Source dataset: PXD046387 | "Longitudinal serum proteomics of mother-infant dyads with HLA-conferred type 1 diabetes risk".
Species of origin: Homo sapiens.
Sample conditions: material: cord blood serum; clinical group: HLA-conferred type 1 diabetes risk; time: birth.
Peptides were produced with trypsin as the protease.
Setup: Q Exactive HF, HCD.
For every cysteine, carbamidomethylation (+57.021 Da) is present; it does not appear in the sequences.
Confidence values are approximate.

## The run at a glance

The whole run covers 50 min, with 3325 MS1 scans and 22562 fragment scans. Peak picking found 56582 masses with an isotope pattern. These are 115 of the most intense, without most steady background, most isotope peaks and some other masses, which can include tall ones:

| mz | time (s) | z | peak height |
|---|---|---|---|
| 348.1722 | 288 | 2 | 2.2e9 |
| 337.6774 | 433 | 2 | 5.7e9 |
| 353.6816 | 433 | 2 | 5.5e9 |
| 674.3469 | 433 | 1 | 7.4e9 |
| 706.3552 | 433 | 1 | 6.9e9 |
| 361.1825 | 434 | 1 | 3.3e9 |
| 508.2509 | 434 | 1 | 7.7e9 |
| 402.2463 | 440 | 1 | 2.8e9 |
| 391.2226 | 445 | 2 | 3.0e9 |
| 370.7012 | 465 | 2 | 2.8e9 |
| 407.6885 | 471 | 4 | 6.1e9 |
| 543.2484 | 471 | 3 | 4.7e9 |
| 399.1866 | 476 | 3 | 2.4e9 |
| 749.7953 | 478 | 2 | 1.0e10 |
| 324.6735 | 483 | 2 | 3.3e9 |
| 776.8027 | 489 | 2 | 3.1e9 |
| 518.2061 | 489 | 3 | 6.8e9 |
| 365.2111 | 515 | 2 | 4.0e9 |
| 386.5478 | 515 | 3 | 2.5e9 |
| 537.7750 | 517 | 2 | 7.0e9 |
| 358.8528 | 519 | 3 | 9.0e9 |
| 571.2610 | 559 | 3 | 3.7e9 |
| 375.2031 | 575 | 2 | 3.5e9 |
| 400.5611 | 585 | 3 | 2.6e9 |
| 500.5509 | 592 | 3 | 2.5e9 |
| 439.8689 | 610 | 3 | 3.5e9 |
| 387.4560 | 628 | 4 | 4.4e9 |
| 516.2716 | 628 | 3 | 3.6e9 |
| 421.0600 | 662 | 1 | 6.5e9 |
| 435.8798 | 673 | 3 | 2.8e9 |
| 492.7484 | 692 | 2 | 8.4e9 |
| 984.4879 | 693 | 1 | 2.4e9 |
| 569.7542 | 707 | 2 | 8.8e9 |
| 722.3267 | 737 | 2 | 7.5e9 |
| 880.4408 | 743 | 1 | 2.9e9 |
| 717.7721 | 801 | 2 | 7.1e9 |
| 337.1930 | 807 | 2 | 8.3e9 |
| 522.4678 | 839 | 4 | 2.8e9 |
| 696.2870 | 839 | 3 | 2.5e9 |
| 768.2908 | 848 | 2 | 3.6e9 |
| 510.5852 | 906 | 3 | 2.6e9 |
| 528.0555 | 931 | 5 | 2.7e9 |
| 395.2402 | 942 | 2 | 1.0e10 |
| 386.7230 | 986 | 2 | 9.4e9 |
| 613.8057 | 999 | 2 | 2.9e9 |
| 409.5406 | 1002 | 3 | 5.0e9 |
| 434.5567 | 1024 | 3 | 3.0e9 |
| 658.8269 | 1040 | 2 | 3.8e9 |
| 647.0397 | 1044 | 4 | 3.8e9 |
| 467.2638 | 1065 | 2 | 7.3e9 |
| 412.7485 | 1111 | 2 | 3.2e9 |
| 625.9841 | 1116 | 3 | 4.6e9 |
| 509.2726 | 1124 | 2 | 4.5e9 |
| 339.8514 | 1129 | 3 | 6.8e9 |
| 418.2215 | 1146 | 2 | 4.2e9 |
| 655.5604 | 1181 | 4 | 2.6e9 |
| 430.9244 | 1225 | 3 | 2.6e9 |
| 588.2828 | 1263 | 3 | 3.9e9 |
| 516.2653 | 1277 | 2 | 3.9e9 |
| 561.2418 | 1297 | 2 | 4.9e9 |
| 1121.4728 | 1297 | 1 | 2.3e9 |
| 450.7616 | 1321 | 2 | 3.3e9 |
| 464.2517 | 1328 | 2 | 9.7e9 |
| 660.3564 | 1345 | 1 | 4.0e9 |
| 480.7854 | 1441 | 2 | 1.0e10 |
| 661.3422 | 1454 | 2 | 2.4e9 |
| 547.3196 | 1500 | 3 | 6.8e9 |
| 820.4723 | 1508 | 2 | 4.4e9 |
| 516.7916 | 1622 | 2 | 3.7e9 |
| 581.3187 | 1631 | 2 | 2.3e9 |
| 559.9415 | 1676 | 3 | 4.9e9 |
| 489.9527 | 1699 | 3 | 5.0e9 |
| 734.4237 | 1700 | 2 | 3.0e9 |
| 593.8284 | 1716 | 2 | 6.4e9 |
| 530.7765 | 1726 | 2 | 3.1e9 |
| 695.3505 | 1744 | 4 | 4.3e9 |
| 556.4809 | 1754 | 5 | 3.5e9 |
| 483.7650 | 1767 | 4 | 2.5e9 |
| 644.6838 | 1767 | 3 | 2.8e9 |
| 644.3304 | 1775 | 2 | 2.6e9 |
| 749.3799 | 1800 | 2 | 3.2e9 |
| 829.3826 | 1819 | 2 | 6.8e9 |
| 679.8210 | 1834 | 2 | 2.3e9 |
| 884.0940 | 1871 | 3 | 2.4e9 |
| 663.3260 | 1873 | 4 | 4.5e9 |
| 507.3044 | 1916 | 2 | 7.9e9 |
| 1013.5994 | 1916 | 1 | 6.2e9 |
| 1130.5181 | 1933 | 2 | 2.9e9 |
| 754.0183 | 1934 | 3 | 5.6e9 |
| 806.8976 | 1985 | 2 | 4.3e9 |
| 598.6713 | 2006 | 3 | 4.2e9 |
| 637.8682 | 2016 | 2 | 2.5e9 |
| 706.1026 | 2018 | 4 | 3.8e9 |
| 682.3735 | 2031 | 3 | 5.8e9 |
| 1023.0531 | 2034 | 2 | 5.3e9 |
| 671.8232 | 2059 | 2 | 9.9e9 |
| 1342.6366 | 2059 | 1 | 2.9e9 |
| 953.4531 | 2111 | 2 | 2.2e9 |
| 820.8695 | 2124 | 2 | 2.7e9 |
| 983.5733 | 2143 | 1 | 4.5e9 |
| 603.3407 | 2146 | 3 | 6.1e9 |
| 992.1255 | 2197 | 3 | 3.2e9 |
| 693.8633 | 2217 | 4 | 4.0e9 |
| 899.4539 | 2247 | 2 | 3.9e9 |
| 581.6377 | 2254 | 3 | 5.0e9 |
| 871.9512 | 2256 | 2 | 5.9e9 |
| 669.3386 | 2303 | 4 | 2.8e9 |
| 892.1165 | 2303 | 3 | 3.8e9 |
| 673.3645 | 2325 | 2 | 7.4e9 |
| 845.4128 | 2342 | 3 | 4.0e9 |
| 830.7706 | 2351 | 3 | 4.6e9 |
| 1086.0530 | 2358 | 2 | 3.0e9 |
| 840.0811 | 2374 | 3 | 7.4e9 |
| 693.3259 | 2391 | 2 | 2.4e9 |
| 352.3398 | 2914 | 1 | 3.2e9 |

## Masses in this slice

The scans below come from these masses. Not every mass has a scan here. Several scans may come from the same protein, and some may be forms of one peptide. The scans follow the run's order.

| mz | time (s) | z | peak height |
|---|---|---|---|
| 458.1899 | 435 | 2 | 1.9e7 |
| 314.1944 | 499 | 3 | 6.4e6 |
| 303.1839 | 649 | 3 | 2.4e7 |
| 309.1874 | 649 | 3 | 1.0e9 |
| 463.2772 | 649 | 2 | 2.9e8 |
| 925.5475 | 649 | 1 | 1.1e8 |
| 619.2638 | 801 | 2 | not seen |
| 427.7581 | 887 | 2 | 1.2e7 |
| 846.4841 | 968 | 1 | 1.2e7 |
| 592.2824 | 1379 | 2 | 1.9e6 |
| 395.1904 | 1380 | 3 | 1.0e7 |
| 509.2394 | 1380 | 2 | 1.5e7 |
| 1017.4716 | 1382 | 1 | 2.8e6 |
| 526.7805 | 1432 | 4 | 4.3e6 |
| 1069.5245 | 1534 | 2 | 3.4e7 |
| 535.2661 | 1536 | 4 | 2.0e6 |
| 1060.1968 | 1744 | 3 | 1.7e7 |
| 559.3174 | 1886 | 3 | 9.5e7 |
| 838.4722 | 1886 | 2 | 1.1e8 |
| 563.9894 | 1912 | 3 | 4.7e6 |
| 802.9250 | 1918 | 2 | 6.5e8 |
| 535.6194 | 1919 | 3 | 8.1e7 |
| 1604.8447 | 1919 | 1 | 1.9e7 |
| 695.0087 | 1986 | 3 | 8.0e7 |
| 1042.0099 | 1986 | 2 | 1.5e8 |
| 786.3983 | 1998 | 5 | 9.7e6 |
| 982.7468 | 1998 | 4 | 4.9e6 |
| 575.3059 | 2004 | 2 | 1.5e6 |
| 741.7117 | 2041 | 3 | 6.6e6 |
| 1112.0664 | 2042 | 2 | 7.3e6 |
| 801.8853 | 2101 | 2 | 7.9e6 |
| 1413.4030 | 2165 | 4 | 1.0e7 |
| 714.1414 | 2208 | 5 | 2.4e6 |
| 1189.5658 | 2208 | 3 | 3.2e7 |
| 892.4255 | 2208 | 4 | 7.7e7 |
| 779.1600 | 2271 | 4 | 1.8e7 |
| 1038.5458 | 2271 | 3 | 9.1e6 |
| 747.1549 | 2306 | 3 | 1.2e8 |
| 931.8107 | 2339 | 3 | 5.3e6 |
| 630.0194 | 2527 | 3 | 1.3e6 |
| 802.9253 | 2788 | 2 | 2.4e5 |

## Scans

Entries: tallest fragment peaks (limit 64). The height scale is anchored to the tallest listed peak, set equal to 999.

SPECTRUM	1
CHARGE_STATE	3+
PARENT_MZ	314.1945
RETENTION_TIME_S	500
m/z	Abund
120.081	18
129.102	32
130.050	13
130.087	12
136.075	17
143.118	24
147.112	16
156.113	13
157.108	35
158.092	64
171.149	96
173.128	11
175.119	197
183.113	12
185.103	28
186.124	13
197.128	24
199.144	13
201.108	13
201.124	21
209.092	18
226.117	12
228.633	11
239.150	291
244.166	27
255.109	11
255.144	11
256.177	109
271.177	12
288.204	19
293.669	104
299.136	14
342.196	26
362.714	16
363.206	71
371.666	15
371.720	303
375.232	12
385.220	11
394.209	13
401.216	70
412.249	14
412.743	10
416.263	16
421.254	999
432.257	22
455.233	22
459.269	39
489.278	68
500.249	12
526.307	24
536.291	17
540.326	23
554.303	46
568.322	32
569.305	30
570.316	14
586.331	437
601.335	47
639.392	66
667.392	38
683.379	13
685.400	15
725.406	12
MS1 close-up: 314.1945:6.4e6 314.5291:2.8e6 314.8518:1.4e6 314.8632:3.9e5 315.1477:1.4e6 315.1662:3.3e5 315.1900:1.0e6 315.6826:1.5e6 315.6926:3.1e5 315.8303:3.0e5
Best candidate: VVRPGGSLR (99%)
Explained peaks:
- 157.108: y1-H2O
- 158.092: y1-NH3
- 171.149: a2
- 173.128: int. SL-CO
- 175.119: y1
- 183.113: int. SL-H2O
- 199.144: b2
- 201.124: int. SL
- 256.177: int. VR
- 271.177: y2-NH3
- 288.204: y2
- 293.669: y6^2
- 299.136: int. PGGS
- 362.714: y7-H2O^2
- 363.206: y7-NH3^2
- 371.720: y7^2
- 375.232: y3
- 412.249: y8-H2O^2
- 412.743: y8-NH3^2
- 421.254: y8^2
- 432.257: y4
- 489.278: y5
- 568.322: y6-H2O
- 569.305: y6-NH3
- 586.331: y6
- 725.406: y7-NH3

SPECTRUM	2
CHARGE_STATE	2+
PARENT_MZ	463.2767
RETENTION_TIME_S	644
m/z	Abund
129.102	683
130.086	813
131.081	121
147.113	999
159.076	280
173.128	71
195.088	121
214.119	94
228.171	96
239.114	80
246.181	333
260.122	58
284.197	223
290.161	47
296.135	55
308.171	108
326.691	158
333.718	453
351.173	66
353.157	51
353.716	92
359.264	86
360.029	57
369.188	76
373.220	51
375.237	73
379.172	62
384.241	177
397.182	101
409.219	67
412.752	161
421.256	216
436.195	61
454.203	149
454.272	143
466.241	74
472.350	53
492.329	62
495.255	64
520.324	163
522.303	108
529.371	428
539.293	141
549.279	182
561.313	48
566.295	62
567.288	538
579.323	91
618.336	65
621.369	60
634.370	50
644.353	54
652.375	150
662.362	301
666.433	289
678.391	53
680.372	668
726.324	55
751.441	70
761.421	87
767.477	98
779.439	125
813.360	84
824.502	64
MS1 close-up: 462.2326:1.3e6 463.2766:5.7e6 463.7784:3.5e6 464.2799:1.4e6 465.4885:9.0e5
Best candidate: TGTHGLLVK (99%)
Explained peaks:
- 129.102: y1-H2O
- 130.086: y1-NH3
- 131.081: a2
- 147.113: y1
- 159.076: b2
- 195.088: int. HG
- 228.171: y2-H2O
- 239.114: int. TH
- 246.181: y2
- 260.122: b3
- 284.197: int. GLL
- 296.135: int. GTH
- 308.171: int. HGL
- 333.718: y6^2
- 353.157: int. GTHG
- 359.264: y3
- 369.188: a4
- 375.237: y7-H2O^2
- 379.172: b4-H2O
- 384.241: y7^2
- 397.182: b4
- 409.219: int. THGL
- 412.752: y8^2
- 421.256: int. HGLL
- 436.195: b5-H2O
- 454.203: b5
- 454.272: precursor-H2O^2
- 472.350: y4
- 529.371: y5
- 539.293: a6
- 549.279: b6-H2O
- 567.288: b6
- 652.375: a7
- 662.362: b7-H2O
- 666.433: y6
- 680.372: b7
- 751.441: a8
- 767.477: y7
- 779.439: b8
- 824.502: y8

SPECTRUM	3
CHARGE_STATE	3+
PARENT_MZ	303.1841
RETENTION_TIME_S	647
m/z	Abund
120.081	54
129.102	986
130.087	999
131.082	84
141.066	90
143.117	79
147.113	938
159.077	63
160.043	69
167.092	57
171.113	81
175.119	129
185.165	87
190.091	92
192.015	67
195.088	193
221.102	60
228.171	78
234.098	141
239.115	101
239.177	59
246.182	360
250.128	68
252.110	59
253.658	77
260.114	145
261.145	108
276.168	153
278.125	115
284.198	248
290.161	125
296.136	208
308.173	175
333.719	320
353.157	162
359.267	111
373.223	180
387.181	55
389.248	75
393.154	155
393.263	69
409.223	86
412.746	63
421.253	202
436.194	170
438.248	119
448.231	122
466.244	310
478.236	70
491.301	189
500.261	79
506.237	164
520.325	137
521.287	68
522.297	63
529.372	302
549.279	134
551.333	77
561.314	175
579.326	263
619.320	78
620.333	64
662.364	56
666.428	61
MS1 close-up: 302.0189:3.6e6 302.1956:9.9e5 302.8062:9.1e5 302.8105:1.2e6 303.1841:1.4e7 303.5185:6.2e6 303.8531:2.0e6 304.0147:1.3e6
Best candidate: TGT[Dehydrated]HGLLVK (45%); else T[Dehydrated]GTHGLLVK (40%)
The site of the modification is ambiguous.
Explained peaks (top candidate):
- 129.102: y1-H2O
- 130.087: y1-NH3
- 131.082: a2
- 141.066: b2-H2O
- 147.113: y1
- 159.077: b2
- 190.091: b4^2
- 228.171: y2-H2O
- 246.182: y2
- 260.114: int. GT[Dehydrated]H-H2O
- 278.125: int. GT[Dehydrated]H
- 284.198: int. GLL
- 308.173: int. HGL
- 333.719: y6^2
- 359.267: y3
- 421.253: int. HGLL
- 436.194: b5
- 521.287: a6
- 529.372: y5
- 549.279: b6
- 662.364: b7
- 666.428: y6

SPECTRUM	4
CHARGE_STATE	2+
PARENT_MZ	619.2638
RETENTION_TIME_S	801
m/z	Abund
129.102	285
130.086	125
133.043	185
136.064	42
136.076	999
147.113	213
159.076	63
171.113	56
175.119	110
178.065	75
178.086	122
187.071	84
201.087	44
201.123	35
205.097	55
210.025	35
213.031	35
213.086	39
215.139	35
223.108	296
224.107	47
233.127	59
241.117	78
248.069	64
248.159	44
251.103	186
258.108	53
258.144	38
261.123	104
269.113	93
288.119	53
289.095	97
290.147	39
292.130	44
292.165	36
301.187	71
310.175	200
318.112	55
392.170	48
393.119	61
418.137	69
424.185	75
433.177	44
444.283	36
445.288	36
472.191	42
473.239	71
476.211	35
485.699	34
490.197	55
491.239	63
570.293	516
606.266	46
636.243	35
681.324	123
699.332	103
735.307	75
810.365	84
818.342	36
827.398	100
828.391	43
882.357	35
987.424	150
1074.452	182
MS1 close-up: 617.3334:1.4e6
Best candidate: YSCQEPYYK (99%)
Explained peaks:
- 129.102: y1-H2O
- 130.086: y1-NH3
- 133.043: imm C(cam)
- 136.076: imm Y
- 147.113: y1
- 223.108: a2
- 233.127: int. PY-CO
- 248.069: int. SC
- 251.103: b2
- 258.108: int. QE
- 261.123: int. PY
- 289.095: int. CQ
- 292.165: y2-H2O
- 310.175: y2
- 393.119: b3-H2O
- 418.137: int. CQE
- 424.185: int. PYY
- 473.239: y3
- 485.699: y7-NH3^2
- 570.293: y4
- 681.324: y5-H2O
- 699.332: y5
- 810.365: y6-NH3
- 827.398: y6
- 987.424: y7
- 1074.452: y8

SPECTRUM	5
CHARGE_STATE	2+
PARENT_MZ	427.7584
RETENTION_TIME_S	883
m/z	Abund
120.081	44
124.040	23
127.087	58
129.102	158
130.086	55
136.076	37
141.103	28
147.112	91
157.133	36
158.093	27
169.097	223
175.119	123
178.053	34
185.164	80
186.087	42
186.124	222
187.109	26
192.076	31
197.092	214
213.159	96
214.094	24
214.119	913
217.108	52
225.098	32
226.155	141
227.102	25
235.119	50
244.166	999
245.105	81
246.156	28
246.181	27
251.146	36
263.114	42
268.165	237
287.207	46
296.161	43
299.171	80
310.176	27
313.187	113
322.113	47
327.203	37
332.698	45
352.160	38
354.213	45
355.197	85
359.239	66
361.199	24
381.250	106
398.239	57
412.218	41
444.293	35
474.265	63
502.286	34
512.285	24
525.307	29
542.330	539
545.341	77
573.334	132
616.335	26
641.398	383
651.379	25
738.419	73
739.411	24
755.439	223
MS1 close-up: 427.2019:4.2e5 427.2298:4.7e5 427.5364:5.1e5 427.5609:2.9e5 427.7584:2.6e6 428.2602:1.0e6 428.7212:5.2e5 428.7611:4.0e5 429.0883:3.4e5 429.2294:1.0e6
Best candidate: unknown

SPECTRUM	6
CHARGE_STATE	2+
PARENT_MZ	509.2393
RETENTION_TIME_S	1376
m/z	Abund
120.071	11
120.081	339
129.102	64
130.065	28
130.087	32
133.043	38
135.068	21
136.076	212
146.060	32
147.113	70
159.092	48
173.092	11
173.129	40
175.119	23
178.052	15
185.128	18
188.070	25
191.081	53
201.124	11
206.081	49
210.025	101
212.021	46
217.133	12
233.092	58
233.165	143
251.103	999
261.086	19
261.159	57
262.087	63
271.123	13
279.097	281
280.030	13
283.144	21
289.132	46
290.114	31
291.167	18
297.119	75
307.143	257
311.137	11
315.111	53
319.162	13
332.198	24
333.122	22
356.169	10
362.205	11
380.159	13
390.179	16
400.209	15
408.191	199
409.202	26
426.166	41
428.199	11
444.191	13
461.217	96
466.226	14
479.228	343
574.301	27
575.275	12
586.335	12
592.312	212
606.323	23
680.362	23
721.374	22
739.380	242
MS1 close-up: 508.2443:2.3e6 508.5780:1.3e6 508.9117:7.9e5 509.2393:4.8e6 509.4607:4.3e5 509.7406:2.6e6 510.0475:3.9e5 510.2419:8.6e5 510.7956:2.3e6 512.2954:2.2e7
Best candidate: DYFIATCK (99%)
Explained peaks:
- 120.081: imm F
- 129.102: y1-H2O
- 130.087: y1-NH3
- 133.043: imm C(cam)
- 136.076: imm Y
- 147.113: y1
- 173.092: int. AT
- 185.128: int. IA
- 233.165: int. FI-CO
- 251.103: a2
- 261.086: b2-H2O
- 261.159: int. FI
- 262.087: int. TC
- 279.097: b2
- 283.144: int. YF-CO
- 289.132: y2-H2O
- 290.114: y2-NH3
- 307.143: y2
- 311.137: int. YF
- 315.111: int. ATC-H2O
- 332.198: int. FIA
- 333.122: int. ATC
- 390.179: y3-H2O
- 408.191: y3
- 426.166: b3
- 461.217: y4-H2O
- 479.228: y4
- 574.301: y5-H2O
- 592.312: y5
- 721.374: y6-H2O
- 739.380: y6

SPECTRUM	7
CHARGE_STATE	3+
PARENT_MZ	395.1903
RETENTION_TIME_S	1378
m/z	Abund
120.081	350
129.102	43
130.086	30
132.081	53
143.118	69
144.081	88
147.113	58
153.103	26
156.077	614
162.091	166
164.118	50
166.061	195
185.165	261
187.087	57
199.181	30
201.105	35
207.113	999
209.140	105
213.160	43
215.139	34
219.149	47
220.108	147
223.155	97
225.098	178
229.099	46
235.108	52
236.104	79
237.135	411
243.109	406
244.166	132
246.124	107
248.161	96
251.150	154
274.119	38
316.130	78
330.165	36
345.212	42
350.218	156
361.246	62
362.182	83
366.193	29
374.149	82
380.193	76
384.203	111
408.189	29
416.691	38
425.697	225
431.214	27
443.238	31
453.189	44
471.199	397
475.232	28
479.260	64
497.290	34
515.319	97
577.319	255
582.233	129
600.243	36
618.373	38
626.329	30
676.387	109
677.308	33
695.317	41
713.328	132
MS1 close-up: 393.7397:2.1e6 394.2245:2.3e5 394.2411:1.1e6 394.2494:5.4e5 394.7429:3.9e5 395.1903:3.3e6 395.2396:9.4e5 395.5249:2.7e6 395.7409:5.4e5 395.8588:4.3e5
Best candidate: SFVHLEPMSH (99%)
Explained peaks:
- 120.081: imm F
- 156.077: y1
- 201.105: int. PM-CO
- 207.113: a2
- 209.140: int. VH-CO
- 223.155: int. HL-CO
- 225.098: y2-H2O
- 229.099: int. PM
- 235.108: b2
- 236.104: y4^2
- 237.135: int. VH
- 243.109: y2
- 251.150: int. HL
- 316.130: int. PMS
- 350.218: int. VHL
- 362.182: int. HLE-H2O
- 374.149: y3
- 380.193: int. HLE
- 384.203: int. FVH
- 416.691: y7-H2O^2
- 425.697: y7^2
- 453.189: y4-H2O
- 471.199: y4
- 475.232: y8^2
- 479.260: int. VHLE
- 497.290: int. FVHL
- 582.233: y5-H2O
- 600.243: y5
- 695.317: y6-H2O
- 713.328: y6

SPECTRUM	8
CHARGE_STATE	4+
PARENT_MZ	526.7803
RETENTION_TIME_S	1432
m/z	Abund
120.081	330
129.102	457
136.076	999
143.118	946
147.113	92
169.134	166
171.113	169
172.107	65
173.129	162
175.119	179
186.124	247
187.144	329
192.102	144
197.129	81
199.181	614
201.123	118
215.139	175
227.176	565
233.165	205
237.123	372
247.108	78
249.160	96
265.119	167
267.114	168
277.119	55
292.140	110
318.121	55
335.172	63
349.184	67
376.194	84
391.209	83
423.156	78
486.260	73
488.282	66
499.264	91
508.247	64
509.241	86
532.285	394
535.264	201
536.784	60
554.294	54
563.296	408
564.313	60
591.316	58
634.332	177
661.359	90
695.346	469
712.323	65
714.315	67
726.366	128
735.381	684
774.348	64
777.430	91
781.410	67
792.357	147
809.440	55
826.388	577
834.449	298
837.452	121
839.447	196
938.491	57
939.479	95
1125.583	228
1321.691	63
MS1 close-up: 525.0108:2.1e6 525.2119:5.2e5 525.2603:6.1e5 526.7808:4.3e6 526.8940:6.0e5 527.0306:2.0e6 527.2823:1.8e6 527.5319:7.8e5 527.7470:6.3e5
Best candidate: GLYTYGKPVPGHVTVSICR (99%)
Explained peaks:
- 136.076: imm Y
- 143.118: a2
- 171.113: b2
- 175.119: y1
- 292.140: int. PGH
- 318.121: y2-NH3
- 349.184: int. YGK
- 391.209: int. VPGH
- 486.260: y8^2
- 535.264: y4
- 554.294: y10-H2O^2
- 563.296: y10^2
- 634.332: y5
- 661.359: y12^2
- 735.381: y6
- 834.449: y7
- 1125.583: y10

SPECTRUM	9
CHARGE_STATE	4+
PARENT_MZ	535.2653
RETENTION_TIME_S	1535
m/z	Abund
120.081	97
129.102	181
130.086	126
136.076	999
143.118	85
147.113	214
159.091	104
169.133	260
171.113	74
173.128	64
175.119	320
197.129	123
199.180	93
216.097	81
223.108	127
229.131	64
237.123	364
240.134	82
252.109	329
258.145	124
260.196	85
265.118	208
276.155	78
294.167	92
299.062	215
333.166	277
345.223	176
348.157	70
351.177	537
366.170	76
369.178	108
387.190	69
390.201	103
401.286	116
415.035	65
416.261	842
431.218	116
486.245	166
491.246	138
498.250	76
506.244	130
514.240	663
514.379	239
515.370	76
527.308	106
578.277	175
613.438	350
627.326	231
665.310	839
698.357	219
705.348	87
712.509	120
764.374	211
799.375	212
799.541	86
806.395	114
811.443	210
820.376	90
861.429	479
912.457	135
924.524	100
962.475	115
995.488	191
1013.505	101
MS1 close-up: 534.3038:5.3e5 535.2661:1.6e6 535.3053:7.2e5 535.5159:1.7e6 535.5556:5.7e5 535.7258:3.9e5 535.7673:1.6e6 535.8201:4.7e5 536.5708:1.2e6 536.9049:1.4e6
Best candidate: HNVYIN[Deamidated]GITYTPVSSTNEK (95%)
Explained peaks:
- 129.102: y1-H2O
- 130.086: y1-NH3
- 136.076: imm Y
- 143.118: int. GI-CO
- 147.113: y1
- 169.133: int. PV-CO
- 171.113: int. GI
- 197.129: int. PV
- 216.097: int. TN
- 237.123: y4-H2O^2
- 252.109: b2
- 258.145: y2-H2O
- 265.118: int. TY
- 276.155: y2
- 333.166: b3-H2O
- 351.177: b3
- 390.201: y3
- 431.218: y8^2
- 486.245: a4
- 491.246: y4
- 498.250: b9-H2O^2
- 514.240: b4
- 578.277: y5
- 627.326: b5
- 665.310: y6
- 764.374: y7
- 799.375: b7
- 861.429: y8
- 912.457: b8
- 962.475: y9
- 995.488: b9-H2O
- 1013.505: b9

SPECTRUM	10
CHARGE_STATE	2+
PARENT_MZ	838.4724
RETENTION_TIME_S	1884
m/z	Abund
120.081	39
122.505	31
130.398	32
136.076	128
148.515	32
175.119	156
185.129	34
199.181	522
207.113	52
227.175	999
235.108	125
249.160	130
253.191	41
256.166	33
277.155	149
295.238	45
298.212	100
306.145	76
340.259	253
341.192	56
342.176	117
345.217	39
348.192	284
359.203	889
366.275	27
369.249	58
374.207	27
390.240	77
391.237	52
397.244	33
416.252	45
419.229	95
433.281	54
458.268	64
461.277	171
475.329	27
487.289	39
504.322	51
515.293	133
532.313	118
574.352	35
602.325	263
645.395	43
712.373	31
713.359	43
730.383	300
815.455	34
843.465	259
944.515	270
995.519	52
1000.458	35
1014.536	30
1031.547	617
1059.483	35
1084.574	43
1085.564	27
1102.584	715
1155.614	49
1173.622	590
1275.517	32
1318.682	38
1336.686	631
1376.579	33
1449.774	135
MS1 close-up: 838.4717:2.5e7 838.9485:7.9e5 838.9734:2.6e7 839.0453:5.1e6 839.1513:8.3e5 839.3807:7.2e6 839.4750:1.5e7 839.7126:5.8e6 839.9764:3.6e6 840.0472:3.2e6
Best candidate: LLIYAASTLQSGVPSR (99%)
Explained peaks:
- 136.076: imm Y
- 175.119: y1
- 199.181: a2
- 207.113: int. YA-CO
- 227.175: b2
- 235.108: int. YA
- 249.160: int. IY-CO
- 277.155: int. IY
- 306.145: int. YAA
- 340.259: b3
- 341.192: y3-H2O
- 342.176: y3-NH3
- 348.192: int. IYA
- 359.203: y3
- 390.240: int. LIY
- 419.229: int. IYAA
- 458.268: y4
- 461.277: int. LIYA
- 515.293: y5
- 602.325: y6
- 645.395: b6
- 712.373: y7-H2O
- 713.359: y7-NH3
- 730.383: y7
- 843.465: y8
- 944.515: y9
- 1031.547: y10
- 1084.574: y11-H2O
- 1085.564: y11-NH3
- 1102.584: y11
- 1155.614: y12-H2O
- 1173.622: y12
- 1318.682: y13-H2O
- 1336.686: y13
- 1449.774: y14

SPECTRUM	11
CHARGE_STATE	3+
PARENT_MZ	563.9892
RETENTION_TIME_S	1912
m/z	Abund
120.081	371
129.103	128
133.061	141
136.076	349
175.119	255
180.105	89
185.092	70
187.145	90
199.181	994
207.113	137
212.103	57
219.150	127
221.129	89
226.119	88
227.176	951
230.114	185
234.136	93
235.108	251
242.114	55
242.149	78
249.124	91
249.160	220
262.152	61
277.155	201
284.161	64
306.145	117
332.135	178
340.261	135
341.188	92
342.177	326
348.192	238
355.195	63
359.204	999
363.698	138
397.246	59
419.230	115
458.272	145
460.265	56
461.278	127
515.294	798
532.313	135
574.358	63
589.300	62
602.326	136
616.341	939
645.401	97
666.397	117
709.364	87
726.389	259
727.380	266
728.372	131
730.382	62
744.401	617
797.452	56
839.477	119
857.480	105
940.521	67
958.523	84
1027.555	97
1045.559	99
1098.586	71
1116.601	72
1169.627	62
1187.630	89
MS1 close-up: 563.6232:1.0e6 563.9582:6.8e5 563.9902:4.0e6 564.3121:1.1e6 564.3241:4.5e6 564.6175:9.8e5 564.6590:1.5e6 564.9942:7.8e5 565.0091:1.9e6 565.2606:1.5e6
Best candidate: not identified

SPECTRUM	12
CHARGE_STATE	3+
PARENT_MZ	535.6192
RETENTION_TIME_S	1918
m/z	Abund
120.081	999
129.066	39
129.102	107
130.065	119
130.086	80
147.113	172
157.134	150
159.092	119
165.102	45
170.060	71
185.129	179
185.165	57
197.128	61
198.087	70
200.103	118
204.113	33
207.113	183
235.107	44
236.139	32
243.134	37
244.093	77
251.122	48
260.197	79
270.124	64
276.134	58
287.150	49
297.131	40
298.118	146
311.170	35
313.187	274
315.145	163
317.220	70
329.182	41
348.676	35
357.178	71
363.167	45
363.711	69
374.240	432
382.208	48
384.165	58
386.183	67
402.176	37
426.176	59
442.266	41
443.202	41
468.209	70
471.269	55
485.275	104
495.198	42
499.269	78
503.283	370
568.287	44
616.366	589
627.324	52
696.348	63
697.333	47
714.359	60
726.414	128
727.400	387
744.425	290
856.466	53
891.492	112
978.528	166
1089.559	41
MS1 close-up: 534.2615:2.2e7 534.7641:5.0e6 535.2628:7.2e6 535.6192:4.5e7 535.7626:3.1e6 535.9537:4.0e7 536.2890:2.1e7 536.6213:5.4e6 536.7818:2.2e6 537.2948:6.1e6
Best candidate: IAQWQSFQLEGGLK (99%)
Explained peaks:
- 120.081: imm F
- 129.102: y1-H2O
- 130.086: y1-NH3
- 147.113: y1
- 157.134: a2
- 159.092: imm W
- 185.129: b2
- 200.103: int. AQ
- 207.113: int. SF-CO
- 235.107: int. SF
- 243.134: int. LE
- 244.093: int. EGG
- 260.197: y2
- 276.134: int. FQ
- 287.150: int. QW-CO
- 313.187: b3
- 315.145: int. QW
- 317.220: y3
- 357.178: int. LEGG
- 363.167: int. QSF
- 363.711: y7-H2O^2
- 374.240: y4
- 384.165: int. WQS-H2O
- 386.183: int. AQW
- 402.176: int. WQS
- 443.202: int. QWQ
- 471.269: a4
- 485.275: y5-H2O
- 499.269: b4
- 503.283: y5
- 616.366: y6
- 627.324: b5
- 696.348: b6-H2O
- 697.333: b6-NH3
- 714.359: b6
- 726.414: y7-H2O
- 727.400: y7-NH3
- 744.425: y7
- 891.492: y8
- 978.528: y9
- 1089.559: y10-NH3

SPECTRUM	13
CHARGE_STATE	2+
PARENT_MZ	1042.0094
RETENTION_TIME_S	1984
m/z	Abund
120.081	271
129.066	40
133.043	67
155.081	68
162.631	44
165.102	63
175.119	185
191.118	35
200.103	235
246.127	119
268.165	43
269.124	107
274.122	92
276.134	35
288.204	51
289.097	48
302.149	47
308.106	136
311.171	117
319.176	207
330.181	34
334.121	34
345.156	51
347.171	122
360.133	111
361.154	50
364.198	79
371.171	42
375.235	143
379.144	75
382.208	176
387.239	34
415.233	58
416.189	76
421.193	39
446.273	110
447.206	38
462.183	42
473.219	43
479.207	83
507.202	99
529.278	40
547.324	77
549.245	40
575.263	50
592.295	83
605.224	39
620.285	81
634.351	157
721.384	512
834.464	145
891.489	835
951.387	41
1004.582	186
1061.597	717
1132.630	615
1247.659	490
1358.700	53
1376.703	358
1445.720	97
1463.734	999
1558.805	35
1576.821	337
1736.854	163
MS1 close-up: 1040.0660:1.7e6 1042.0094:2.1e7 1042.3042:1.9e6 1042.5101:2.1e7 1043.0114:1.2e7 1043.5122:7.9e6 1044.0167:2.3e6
Best candidate: AGAFCLSEDAGLGISSTASLR (99%)
Explained peaks:
- 120.081: imm F
- 129.066: b2
- 133.043: imm C(cam)
- 175.119: y1
- 200.103: b3
- 246.127: int. CL-CO
- 274.122: int. CL
- 276.134: int. GAF
- 288.204: y2
- 308.106: int. FC
- 319.176: a4
- 347.171: b4
- 361.154: int. CLS
- 375.235: y3
- 379.144: int. AFC
- 421.193: int. FCL
- 446.273: y4
- 479.207: a5
- 507.202: b5
- 547.324: y5
- 592.295: a6
- 620.285: b6
- 634.351: y6
- 721.384: y7
- 834.464: y8
- 891.489: y9
- 951.387: b9
- 1004.582: y10
- 1061.597: y11
- 1132.630: y12
- 1247.659: y13
- 1358.700: y14-H2O
- 1376.703: y14
- 1445.720: y15-H2O
- 1463.734: y15
- 1558.805: y16-H2O
- 1576.821: y16
- 1736.854: y17

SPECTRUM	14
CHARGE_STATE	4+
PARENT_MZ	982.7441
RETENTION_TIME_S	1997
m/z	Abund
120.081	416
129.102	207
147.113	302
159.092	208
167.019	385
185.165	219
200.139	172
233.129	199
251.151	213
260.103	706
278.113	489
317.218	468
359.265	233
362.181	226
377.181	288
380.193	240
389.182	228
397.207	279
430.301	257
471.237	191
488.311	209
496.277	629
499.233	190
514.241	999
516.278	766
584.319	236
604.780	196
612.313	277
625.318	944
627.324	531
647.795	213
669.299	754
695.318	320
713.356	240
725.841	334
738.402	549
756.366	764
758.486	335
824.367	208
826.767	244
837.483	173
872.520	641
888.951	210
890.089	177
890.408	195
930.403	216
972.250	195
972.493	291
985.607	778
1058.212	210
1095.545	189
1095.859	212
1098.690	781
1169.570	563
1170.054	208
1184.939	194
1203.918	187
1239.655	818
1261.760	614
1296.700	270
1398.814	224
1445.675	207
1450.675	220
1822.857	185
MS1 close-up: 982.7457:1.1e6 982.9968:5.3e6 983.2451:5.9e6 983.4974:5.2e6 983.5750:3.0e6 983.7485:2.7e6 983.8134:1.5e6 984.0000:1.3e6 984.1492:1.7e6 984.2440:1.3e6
Best candidate: [Carbamyl]-SFVHLEPMSHELPCGHTQTVQAHYILNGGTLLGLK (90%)
Explained peaks:
- 120.081: imm F
- 129.102: y1-H2O
- 147.113: y1
- 251.151: int. HL
- 260.103: b2-H2O
- 278.113: b2
- 317.218: y3
- 362.181: int. HLE-H2O
- 377.181: b3
- 380.193: int. HLE
- 430.301: y4
- 514.241: b4
- 604.780: b10^2
- 627.324: b5
- 669.299: b11^2
- 695.318: int. PMSHEL
- 725.841: b12^2
- 756.366: b6
- 758.486: y8
- 826.767: y23^3
- 872.520: y9
- 985.607: y10
- 1058.212: y29^3
- 1098.690: y11
- 1239.655: y23^2
- 1261.760: y12
- 1398.814: y13
- 1450.675: b12

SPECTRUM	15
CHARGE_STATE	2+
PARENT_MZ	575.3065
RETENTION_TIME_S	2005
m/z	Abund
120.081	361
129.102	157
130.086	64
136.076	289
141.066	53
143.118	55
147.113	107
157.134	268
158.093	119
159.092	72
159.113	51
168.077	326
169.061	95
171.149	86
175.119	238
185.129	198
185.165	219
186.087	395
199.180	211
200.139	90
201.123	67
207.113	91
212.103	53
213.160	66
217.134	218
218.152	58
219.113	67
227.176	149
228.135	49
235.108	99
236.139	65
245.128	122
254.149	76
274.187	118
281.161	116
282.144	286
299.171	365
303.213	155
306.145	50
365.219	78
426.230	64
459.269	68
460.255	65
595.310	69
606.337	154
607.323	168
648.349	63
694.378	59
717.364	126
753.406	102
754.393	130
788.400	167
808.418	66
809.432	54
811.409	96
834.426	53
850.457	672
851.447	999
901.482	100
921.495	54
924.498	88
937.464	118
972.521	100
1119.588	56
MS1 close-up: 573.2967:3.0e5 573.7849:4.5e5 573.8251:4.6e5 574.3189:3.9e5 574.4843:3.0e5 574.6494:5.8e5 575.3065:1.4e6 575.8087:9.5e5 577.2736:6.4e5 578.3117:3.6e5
Best candidate: QGIPFFGQ[Deamidated]VR (95%)
Explained peaks:
- 120.081: imm F
- 158.093: a2
- 168.077: b2-H2O
- 169.061: b2-NH3
- 175.119: y1
- 186.087: b2
- 217.134: int. PF-CO
- 245.128: int. PF
- 274.187: y2
- 281.161: b3-H2O
- 282.144: b3-NH3
- 299.171: b3
- 426.230: y7^2
- 460.255: y4
- 607.323: y5
- 754.393: y6
- 834.426: y7-NH3
- 851.447: y7

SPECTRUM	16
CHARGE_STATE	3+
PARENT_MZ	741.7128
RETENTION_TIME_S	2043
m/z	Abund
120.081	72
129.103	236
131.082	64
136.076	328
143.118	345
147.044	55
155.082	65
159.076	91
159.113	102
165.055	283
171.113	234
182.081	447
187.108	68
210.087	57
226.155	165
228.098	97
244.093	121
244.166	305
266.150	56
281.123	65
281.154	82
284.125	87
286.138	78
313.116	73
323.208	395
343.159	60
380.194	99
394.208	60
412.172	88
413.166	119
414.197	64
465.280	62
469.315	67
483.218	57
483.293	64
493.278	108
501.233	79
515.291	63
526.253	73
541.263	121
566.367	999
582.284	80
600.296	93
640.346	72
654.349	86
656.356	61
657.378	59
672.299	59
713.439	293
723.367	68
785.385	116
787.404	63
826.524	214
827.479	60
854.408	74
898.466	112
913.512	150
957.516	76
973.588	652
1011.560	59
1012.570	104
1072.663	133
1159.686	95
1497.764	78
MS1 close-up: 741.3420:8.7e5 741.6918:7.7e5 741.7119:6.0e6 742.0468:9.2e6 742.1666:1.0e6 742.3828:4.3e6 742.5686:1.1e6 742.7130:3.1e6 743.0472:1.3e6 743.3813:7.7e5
Best candidate: AVDQSVLLMKPDAELSASSVY (99%)
Explained peaks:
- 136.076: imm Y
- 143.118: a2
- 171.113: b2
- 182.081: y1
- 281.154: y2
- 284.125: int. PDA
- 286.138: b3
- 343.159: int. VDQ
- 413.166: int. PDAE
- 414.197: b4
- 483.218: b5-H2O
- 501.233: b5
- 526.253: y5
- 582.284: b6-H2O
- 600.296: b6
- 640.346: b12-H2O^2
- 957.516: b9
- 1497.764: b14

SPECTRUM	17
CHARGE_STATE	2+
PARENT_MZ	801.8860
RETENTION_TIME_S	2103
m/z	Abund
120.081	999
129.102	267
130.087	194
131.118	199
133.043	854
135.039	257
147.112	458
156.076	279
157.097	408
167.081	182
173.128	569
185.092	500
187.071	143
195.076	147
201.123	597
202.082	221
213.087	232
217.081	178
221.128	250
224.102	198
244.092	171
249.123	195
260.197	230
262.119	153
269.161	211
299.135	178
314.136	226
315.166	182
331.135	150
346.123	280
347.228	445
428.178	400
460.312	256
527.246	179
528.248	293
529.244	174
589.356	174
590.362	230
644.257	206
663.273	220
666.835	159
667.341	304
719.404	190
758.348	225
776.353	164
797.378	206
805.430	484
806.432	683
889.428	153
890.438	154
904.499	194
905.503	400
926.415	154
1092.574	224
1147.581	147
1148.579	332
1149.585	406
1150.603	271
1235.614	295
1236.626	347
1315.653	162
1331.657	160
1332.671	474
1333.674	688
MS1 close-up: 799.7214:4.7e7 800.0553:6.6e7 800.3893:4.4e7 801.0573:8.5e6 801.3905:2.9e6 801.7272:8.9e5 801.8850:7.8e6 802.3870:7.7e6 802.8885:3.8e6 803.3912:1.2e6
Best candidate: SLFTDLEAENDVLH (65%)
Explained peaks:
- 120.081: imm F
- 156.076: y1
- 173.128: a2
- 201.123: b2
- 269.161: y2
- 797.378: y7
- 926.415: y8

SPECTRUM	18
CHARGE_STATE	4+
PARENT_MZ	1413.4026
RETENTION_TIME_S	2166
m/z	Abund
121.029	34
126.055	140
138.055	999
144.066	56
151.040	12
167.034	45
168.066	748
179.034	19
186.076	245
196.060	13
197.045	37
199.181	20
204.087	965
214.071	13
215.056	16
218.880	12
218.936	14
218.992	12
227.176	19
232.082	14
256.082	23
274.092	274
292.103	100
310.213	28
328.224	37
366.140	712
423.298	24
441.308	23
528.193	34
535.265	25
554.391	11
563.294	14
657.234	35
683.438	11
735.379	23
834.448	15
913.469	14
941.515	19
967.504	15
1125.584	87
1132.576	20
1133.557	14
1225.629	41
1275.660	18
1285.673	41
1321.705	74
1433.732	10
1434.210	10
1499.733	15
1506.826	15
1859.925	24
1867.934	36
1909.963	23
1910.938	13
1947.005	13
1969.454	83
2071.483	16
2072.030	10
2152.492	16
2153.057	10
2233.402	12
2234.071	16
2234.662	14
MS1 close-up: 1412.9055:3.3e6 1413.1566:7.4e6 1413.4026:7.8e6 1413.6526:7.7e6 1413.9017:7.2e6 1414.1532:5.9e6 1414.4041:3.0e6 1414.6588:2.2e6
Best candidate: not identified

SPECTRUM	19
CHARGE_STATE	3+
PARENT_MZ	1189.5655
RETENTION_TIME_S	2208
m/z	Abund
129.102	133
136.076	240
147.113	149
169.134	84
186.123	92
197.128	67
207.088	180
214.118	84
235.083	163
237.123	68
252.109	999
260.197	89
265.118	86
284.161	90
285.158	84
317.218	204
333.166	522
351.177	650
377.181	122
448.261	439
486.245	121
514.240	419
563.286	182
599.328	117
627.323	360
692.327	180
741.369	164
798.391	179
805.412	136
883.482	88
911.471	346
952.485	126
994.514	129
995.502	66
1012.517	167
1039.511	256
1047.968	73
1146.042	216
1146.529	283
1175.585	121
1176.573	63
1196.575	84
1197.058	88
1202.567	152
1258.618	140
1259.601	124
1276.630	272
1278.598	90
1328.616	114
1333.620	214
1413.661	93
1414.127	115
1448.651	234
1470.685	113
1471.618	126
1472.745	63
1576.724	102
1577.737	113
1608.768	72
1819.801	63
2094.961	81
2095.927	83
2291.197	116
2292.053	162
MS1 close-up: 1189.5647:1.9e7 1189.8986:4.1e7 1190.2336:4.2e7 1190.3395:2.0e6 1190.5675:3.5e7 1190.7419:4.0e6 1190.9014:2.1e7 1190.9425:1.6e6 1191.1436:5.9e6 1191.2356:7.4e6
Against scan 9, the neutral mass is about 1428.64 Da heavier. The peaks in common include that scan's b2, b3, b4, b5 and y1.
Best candidate: HNVYINGITYTPVSSTNEKDMYSFLEDMGLK (99%)
Explained peaks:
- 129.102: y1-H2O
- 136.076: imm Y
- 147.113: y1
- 169.134: int. PV-CO
- 186.123: int. NV-CO
- 197.128: int. PV
- 214.118: int. NV
- 235.083: b2-NH3
- 237.123: int. TY-CO
- 252.109: b2
- 260.197: y2
- 265.118: int. TY
- 284.161: int. PVS
- 285.158: int. ING
- 317.218: y3
- 333.166: b3-H2O
- 351.177: b3
- 377.181: int. NVY
- 448.261: y4
- 486.245: a4
- 514.240: b4
- 563.286: y5
- 599.328: a5
- 627.323: b5
- 692.327: y6
- 741.369: b6
- 798.391: b7
- 805.412: y7
- 883.482: a8
- 911.471: b8
- 952.485: y8
- 994.514: b9-H2O
- 995.502: b9-NH3
- 1012.517: b9
- 1039.511: y9
- 1047.968: y18^2
- 1146.042: y20^2
- 1175.585: b10
- 1202.567: y10
- 1258.618: b11-H2O
- 1259.601: b11-NH3
- 1276.630: b11
- 1328.616: y23^2
- 1333.620: y11
- 1413.661: y25^2
- 1448.651: y12
- 1470.685: y26^2
- 1472.745: b13
- 1576.724: y13
- 1577.737: y13 iso1
- 1608.768: y28^2
- 1819.801: y15
- 2094.961: y18

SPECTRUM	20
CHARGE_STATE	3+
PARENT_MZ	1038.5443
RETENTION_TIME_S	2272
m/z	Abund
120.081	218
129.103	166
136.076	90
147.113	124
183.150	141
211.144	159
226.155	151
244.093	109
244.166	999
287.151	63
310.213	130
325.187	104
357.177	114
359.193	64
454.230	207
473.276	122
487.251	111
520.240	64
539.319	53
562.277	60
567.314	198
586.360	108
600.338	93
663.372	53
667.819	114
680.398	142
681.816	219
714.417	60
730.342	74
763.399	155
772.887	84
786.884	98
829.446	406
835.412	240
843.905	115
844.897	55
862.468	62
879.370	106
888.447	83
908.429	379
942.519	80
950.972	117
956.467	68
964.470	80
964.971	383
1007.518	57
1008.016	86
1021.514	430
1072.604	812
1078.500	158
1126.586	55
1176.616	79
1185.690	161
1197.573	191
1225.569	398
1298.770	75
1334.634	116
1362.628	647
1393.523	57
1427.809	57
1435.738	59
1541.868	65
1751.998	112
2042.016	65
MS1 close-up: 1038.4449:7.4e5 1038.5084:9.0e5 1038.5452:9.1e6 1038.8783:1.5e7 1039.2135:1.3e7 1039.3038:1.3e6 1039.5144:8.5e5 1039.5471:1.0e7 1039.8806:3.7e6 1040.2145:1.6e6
Best candidate: FRVVSMDENFHPLNELIPLVYIQDPK (99%)
Explained peaks:
- 120.081: imm F
- 129.103: y1-H2O
- 136.076: imm Y
- 147.113: y1
- 183.150: int. PL-CO
- 211.144: int. PL
- 226.155: y2-H2O
- 244.093: int. EN
- 244.166: y2
- 287.151: b2-NH3
- 310.213: int. PLV
- 325.187: int. PLN
- 357.177: int. LNE
- 359.193: y3
- 454.230: int. PLNE
- 473.276: int. PLVY
- 487.251: y4
- 520.240: int. YIQD
- 567.314: int. PLNEL
- 586.360: int. PLVYI
- 600.338: y5
- 680.398: int. PLNELI
- 681.816: b11^2
- 714.417: y12^2
- 730.342: b12^2
- 763.399: y6
- 786.884: b13^2
- 835.412: b7
- 843.905: b14^2
- 862.468: y7
- 908.429: b15^2
- 956.467: b16-NH3^2
- 964.971: b16^2
- 1021.514: b17^2
- 1072.604: y9
- 1078.500: b9
- 1126.586: b19^2
- 1185.690: y10
- 1197.573: a10
- 1225.569: b10
- 1298.770: y11
- 1334.634: a11
- 1362.628: b11
- 1427.809: y12
- 1435.738: b24^2
- 1541.868: y13
- 1751.998: y15
- 2042.016: b17

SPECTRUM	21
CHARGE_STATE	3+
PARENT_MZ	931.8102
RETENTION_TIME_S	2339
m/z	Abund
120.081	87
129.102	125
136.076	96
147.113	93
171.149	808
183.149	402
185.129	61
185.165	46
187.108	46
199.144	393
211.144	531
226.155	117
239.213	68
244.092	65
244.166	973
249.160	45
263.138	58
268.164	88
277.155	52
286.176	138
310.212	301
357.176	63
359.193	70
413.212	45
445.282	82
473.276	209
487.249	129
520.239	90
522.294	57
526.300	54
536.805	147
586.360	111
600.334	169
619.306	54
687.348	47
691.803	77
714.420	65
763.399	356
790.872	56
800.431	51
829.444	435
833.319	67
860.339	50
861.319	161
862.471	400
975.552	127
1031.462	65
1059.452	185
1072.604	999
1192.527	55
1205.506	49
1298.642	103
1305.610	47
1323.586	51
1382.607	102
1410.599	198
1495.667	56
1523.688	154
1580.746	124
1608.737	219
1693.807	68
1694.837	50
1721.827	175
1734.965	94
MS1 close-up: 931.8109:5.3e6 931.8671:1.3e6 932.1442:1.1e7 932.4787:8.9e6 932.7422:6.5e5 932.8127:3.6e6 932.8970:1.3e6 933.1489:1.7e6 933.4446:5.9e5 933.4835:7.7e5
Against scan 20, this peptide measures about 320.20 Da lighter. Shared peaks include scan 20's y1, y2, y3, y4, y5, y6, y7 and y9. Shifted by that mass: scan 20's b17 to 1721.827 (b15 here).
Best candidate: VVSMDENFHPLN[Ammonia-loss]ELIPLVYIQDPK (70%)
Explained peaks:
- 120.081: imm F
- 129.102: y1-H2O
- 136.076: imm Y
- 147.113: y1
- 171.149: a2
- 183.149: int. PL-CO
- 187.108: int. VS
- 199.144: b2
- 211.144: int. PL
- 226.155: y2-H2O
- 244.092: int. EN
- 244.166: y2
- 249.160: int. YI-CO
- 263.138: int. VY
- 268.164: b3-H2O
- 277.155: int. YI
- 286.176: b3
- 310.212: int. PLV
- 357.176: int. IQD
- 359.193: y3
- 473.276: int. PLVY
- 487.249: y4
- 520.239: int. YIQD
- 536.805: y9^2
- 586.360: int. PLVYI
- 600.334: y5
- 714.420: int. PLVYIQ
- 763.399: y6
- 862.471: y7
- 975.552: y8
- 1031.462: a9
- 1059.452: b9
- 1072.604: y9
- 1580.746: a14
- 1608.737: b14
- 1721.827: b15
- 1734.965: y15

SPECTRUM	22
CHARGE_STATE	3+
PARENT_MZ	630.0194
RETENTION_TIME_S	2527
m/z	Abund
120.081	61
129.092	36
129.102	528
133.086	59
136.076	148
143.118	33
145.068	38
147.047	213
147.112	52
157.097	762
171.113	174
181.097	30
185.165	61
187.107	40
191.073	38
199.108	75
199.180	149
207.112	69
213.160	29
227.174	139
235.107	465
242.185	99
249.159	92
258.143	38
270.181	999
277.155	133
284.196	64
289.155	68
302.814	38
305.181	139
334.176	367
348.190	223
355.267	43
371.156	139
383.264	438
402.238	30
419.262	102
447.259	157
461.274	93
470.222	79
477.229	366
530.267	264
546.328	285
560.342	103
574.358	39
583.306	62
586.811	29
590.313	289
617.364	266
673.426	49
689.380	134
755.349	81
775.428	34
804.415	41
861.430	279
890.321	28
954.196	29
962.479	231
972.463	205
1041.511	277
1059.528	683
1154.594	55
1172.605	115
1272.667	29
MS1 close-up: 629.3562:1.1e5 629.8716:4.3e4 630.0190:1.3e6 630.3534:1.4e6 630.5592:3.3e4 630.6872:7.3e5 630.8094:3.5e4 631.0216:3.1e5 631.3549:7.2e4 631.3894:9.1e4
Best candidate: [Carbamyl]-LLIYAVLPTGDVIGDSAK (90%)
Explained peaks:
- 129.102: a1
- 136.076: imm Y
- 143.118: int. AV-CO
- 147.112: y1
- 157.097: b1
- 171.113: int. AV
- 181.097: int. PT-H2O
- 185.165: int. VL-CO
- 199.108: int. PT
- 199.180: int. LI-CO
- 207.112: int. YA-CO
- 213.160: int. VL
- 227.174: int. LI
- 235.107: int. YA
- 242.185: a2
- 249.159: int. IY-CO
- 270.181: b2
- 277.155: int. IY
- 284.196: int. AVL
- 305.181: y3
- 334.176: int. YAV
- 348.190: int. IYA
- 355.267: a3
- 371.156: int. PTGD
- 383.264: b3
- 447.259: int. IYAV
- 461.274: int. LIYA
- 470.222: int. PTGDV
- 477.229: y5
- 530.267: y11^2
- 546.328: b4
- 583.306: int. PTGDVI
- 586.811: y12^2
- 590.313: y6
- 617.364: b5
- 689.380: y7
- 804.415: y8
- 861.430: y9
- 962.479: y10
- 1041.511: y11-H2O
- 1059.528: y11
- 1154.594: y12-H2O
- 1172.605: y12

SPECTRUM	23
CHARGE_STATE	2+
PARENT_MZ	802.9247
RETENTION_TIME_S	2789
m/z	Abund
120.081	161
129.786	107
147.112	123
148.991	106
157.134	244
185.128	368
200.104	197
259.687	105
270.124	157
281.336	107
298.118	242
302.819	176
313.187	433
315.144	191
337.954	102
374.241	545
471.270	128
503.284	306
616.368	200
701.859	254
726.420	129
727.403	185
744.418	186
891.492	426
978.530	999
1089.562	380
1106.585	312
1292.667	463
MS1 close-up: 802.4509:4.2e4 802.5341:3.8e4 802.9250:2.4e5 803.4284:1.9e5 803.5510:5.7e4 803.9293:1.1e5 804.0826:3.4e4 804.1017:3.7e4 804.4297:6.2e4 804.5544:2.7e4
The same neutral mass as scan 12, in a different charge state, but 15 min later. The peaks in common include that scan's b3, y1, y4, y5, y6, y7, y8 and y9.
Best candidate: IAQWQSFQLEGGLK (99%)
Explained peaks:
- 120.081: imm F
- 147.112: y1
- 157.134: a2
- 185.128: b2
- 200.104: int. AQ
- 313.187: b3
- 315.144: int. QW
- 374.241: y4
- 503.284: y5
- 616.368: y6
- 701.859: y12-H2O^2
- 726.420: y7-H2O
- 727.403: y7-NH3
- 744.418: y7
- 891.492: y8
- 978.530: y9
- 1089.562: y10-NH3
- 1106.585: y10
- 1292.667: y11

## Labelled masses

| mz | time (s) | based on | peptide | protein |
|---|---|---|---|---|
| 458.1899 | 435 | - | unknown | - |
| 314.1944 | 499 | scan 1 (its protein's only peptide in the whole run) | VVRPGGSLR | IGHV3-20 (rests on one peptide) |
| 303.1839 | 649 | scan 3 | TGT[Dehydrated]HGLLVK (site uncertain) | A2M |
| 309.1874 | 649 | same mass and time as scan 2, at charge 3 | TGTHGLLVK | A2M |
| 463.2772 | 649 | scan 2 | TGTHGLLVK | A2M |
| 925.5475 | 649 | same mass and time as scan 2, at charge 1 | TGTHGLLVK | A2M |
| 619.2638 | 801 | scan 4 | YSCQEPYYK | MASP1 |
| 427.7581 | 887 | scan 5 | unknown | - |
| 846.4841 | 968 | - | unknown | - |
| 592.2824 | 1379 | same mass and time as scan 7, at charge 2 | SFVHLEPMSH | A2M |
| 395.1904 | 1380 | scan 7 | SFVHLEPMSH | A2M |
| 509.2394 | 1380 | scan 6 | DYFIATCK | C1R |
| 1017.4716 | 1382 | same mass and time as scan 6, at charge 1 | DYFIATCK | C1R |
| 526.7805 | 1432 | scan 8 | GLYTYGKPVPGHVTVSICR | A2M |
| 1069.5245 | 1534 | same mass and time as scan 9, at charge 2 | HNVYIN[Deamidated]GITYTPVSSTNEK | A2M |
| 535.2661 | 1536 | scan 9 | HNVYIN[Deamidated]GITYTPVSSTNEK | A2M |
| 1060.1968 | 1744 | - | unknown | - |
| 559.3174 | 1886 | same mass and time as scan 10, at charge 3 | LLIYAASTLQSGVPSR | IGKV1-27 (or a close relative) |
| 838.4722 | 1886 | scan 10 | LLIYAASTLQSGVPSR | IGKV1-27 (or a close relative) |
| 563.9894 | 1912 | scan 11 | unknown | - |
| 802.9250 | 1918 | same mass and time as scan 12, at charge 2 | IAQWQSFQLEGGLK | A2M |
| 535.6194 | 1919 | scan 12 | IAQWQSFQLEGGLK | A2M |
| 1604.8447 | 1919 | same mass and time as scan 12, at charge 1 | IAQWQSFQLEGGLK | A2M |
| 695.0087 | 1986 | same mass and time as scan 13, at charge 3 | AGAFCLSEDAGLGISSTASLR | A2M (or a close relative) |
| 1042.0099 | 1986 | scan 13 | AGAFCLSEDAGLGISSTASLR | A2M (or a close relative) |
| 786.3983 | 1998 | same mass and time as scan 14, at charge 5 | [Carbamyl]-SFVHLEPMSHELPCGHTQTVQAHYILNGGTLLGLK | A2M |
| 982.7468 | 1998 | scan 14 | [Carbamyl]-SFVHLEPMSHELPCGHTQTVQAHYILNGGTLLGLK | A2M |
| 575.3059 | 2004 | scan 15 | QGIPFFGQ[Deamidated]VR | A2M |
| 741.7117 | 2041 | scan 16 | AVDQSVLLMKPDAELSASSVY | A2M |
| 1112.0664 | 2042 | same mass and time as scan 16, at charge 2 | AVDQSVLLMKPDAELSASSVY | A2M |
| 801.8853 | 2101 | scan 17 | SLFTDLEAENDVLH (uncertain) | A2M, if the peptide is right |
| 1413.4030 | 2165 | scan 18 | unknown | - |
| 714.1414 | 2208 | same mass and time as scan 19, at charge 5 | HNVYINGITYTPVSSTNEKDMYSFLEDMGLK | A2M |
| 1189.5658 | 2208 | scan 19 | HNVYINGITYTPVSSTNEKDMYSFLEDMGLK | A2M |
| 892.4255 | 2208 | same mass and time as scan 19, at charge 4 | HNVYINGITYTPVSSTNEKDMYSFLEDMGLK | A2M |
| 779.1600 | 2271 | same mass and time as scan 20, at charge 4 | FRVVSMDENFHPLNELIPLVYIQDPK | A2M |
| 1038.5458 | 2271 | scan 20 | FRVVSMDENFHPLNELIPLVYIQDPK | A2M |
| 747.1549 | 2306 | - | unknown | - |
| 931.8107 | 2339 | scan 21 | VVSMDENFHPLN[Ammonia-loss]ELIPLVYIQDPK (uncertain) | A2M, if the peptide is right |
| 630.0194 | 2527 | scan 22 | [Carbamyl]-LLIYAVLPTGDVIGDSAK | A2M |
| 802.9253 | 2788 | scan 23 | IAQWQSFQLEGGLK | A2M |

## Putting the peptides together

- Scans 2, 3, 7, 8, 9, 12, 13, 14, 15, 16, 19, 20, 22 and 23: 12 peptides of Alpha-2-macroglobulin (A2M, P01023). These scans cover residues 146-171, 175-188, 252-270, 361-370, 457-491, 508-516, 540-557, 599-619, 646-676 and 767-787 of its 1474 residues. 1 of the peptides could also come from a close relative. Scans 17 and 21 may belong here too.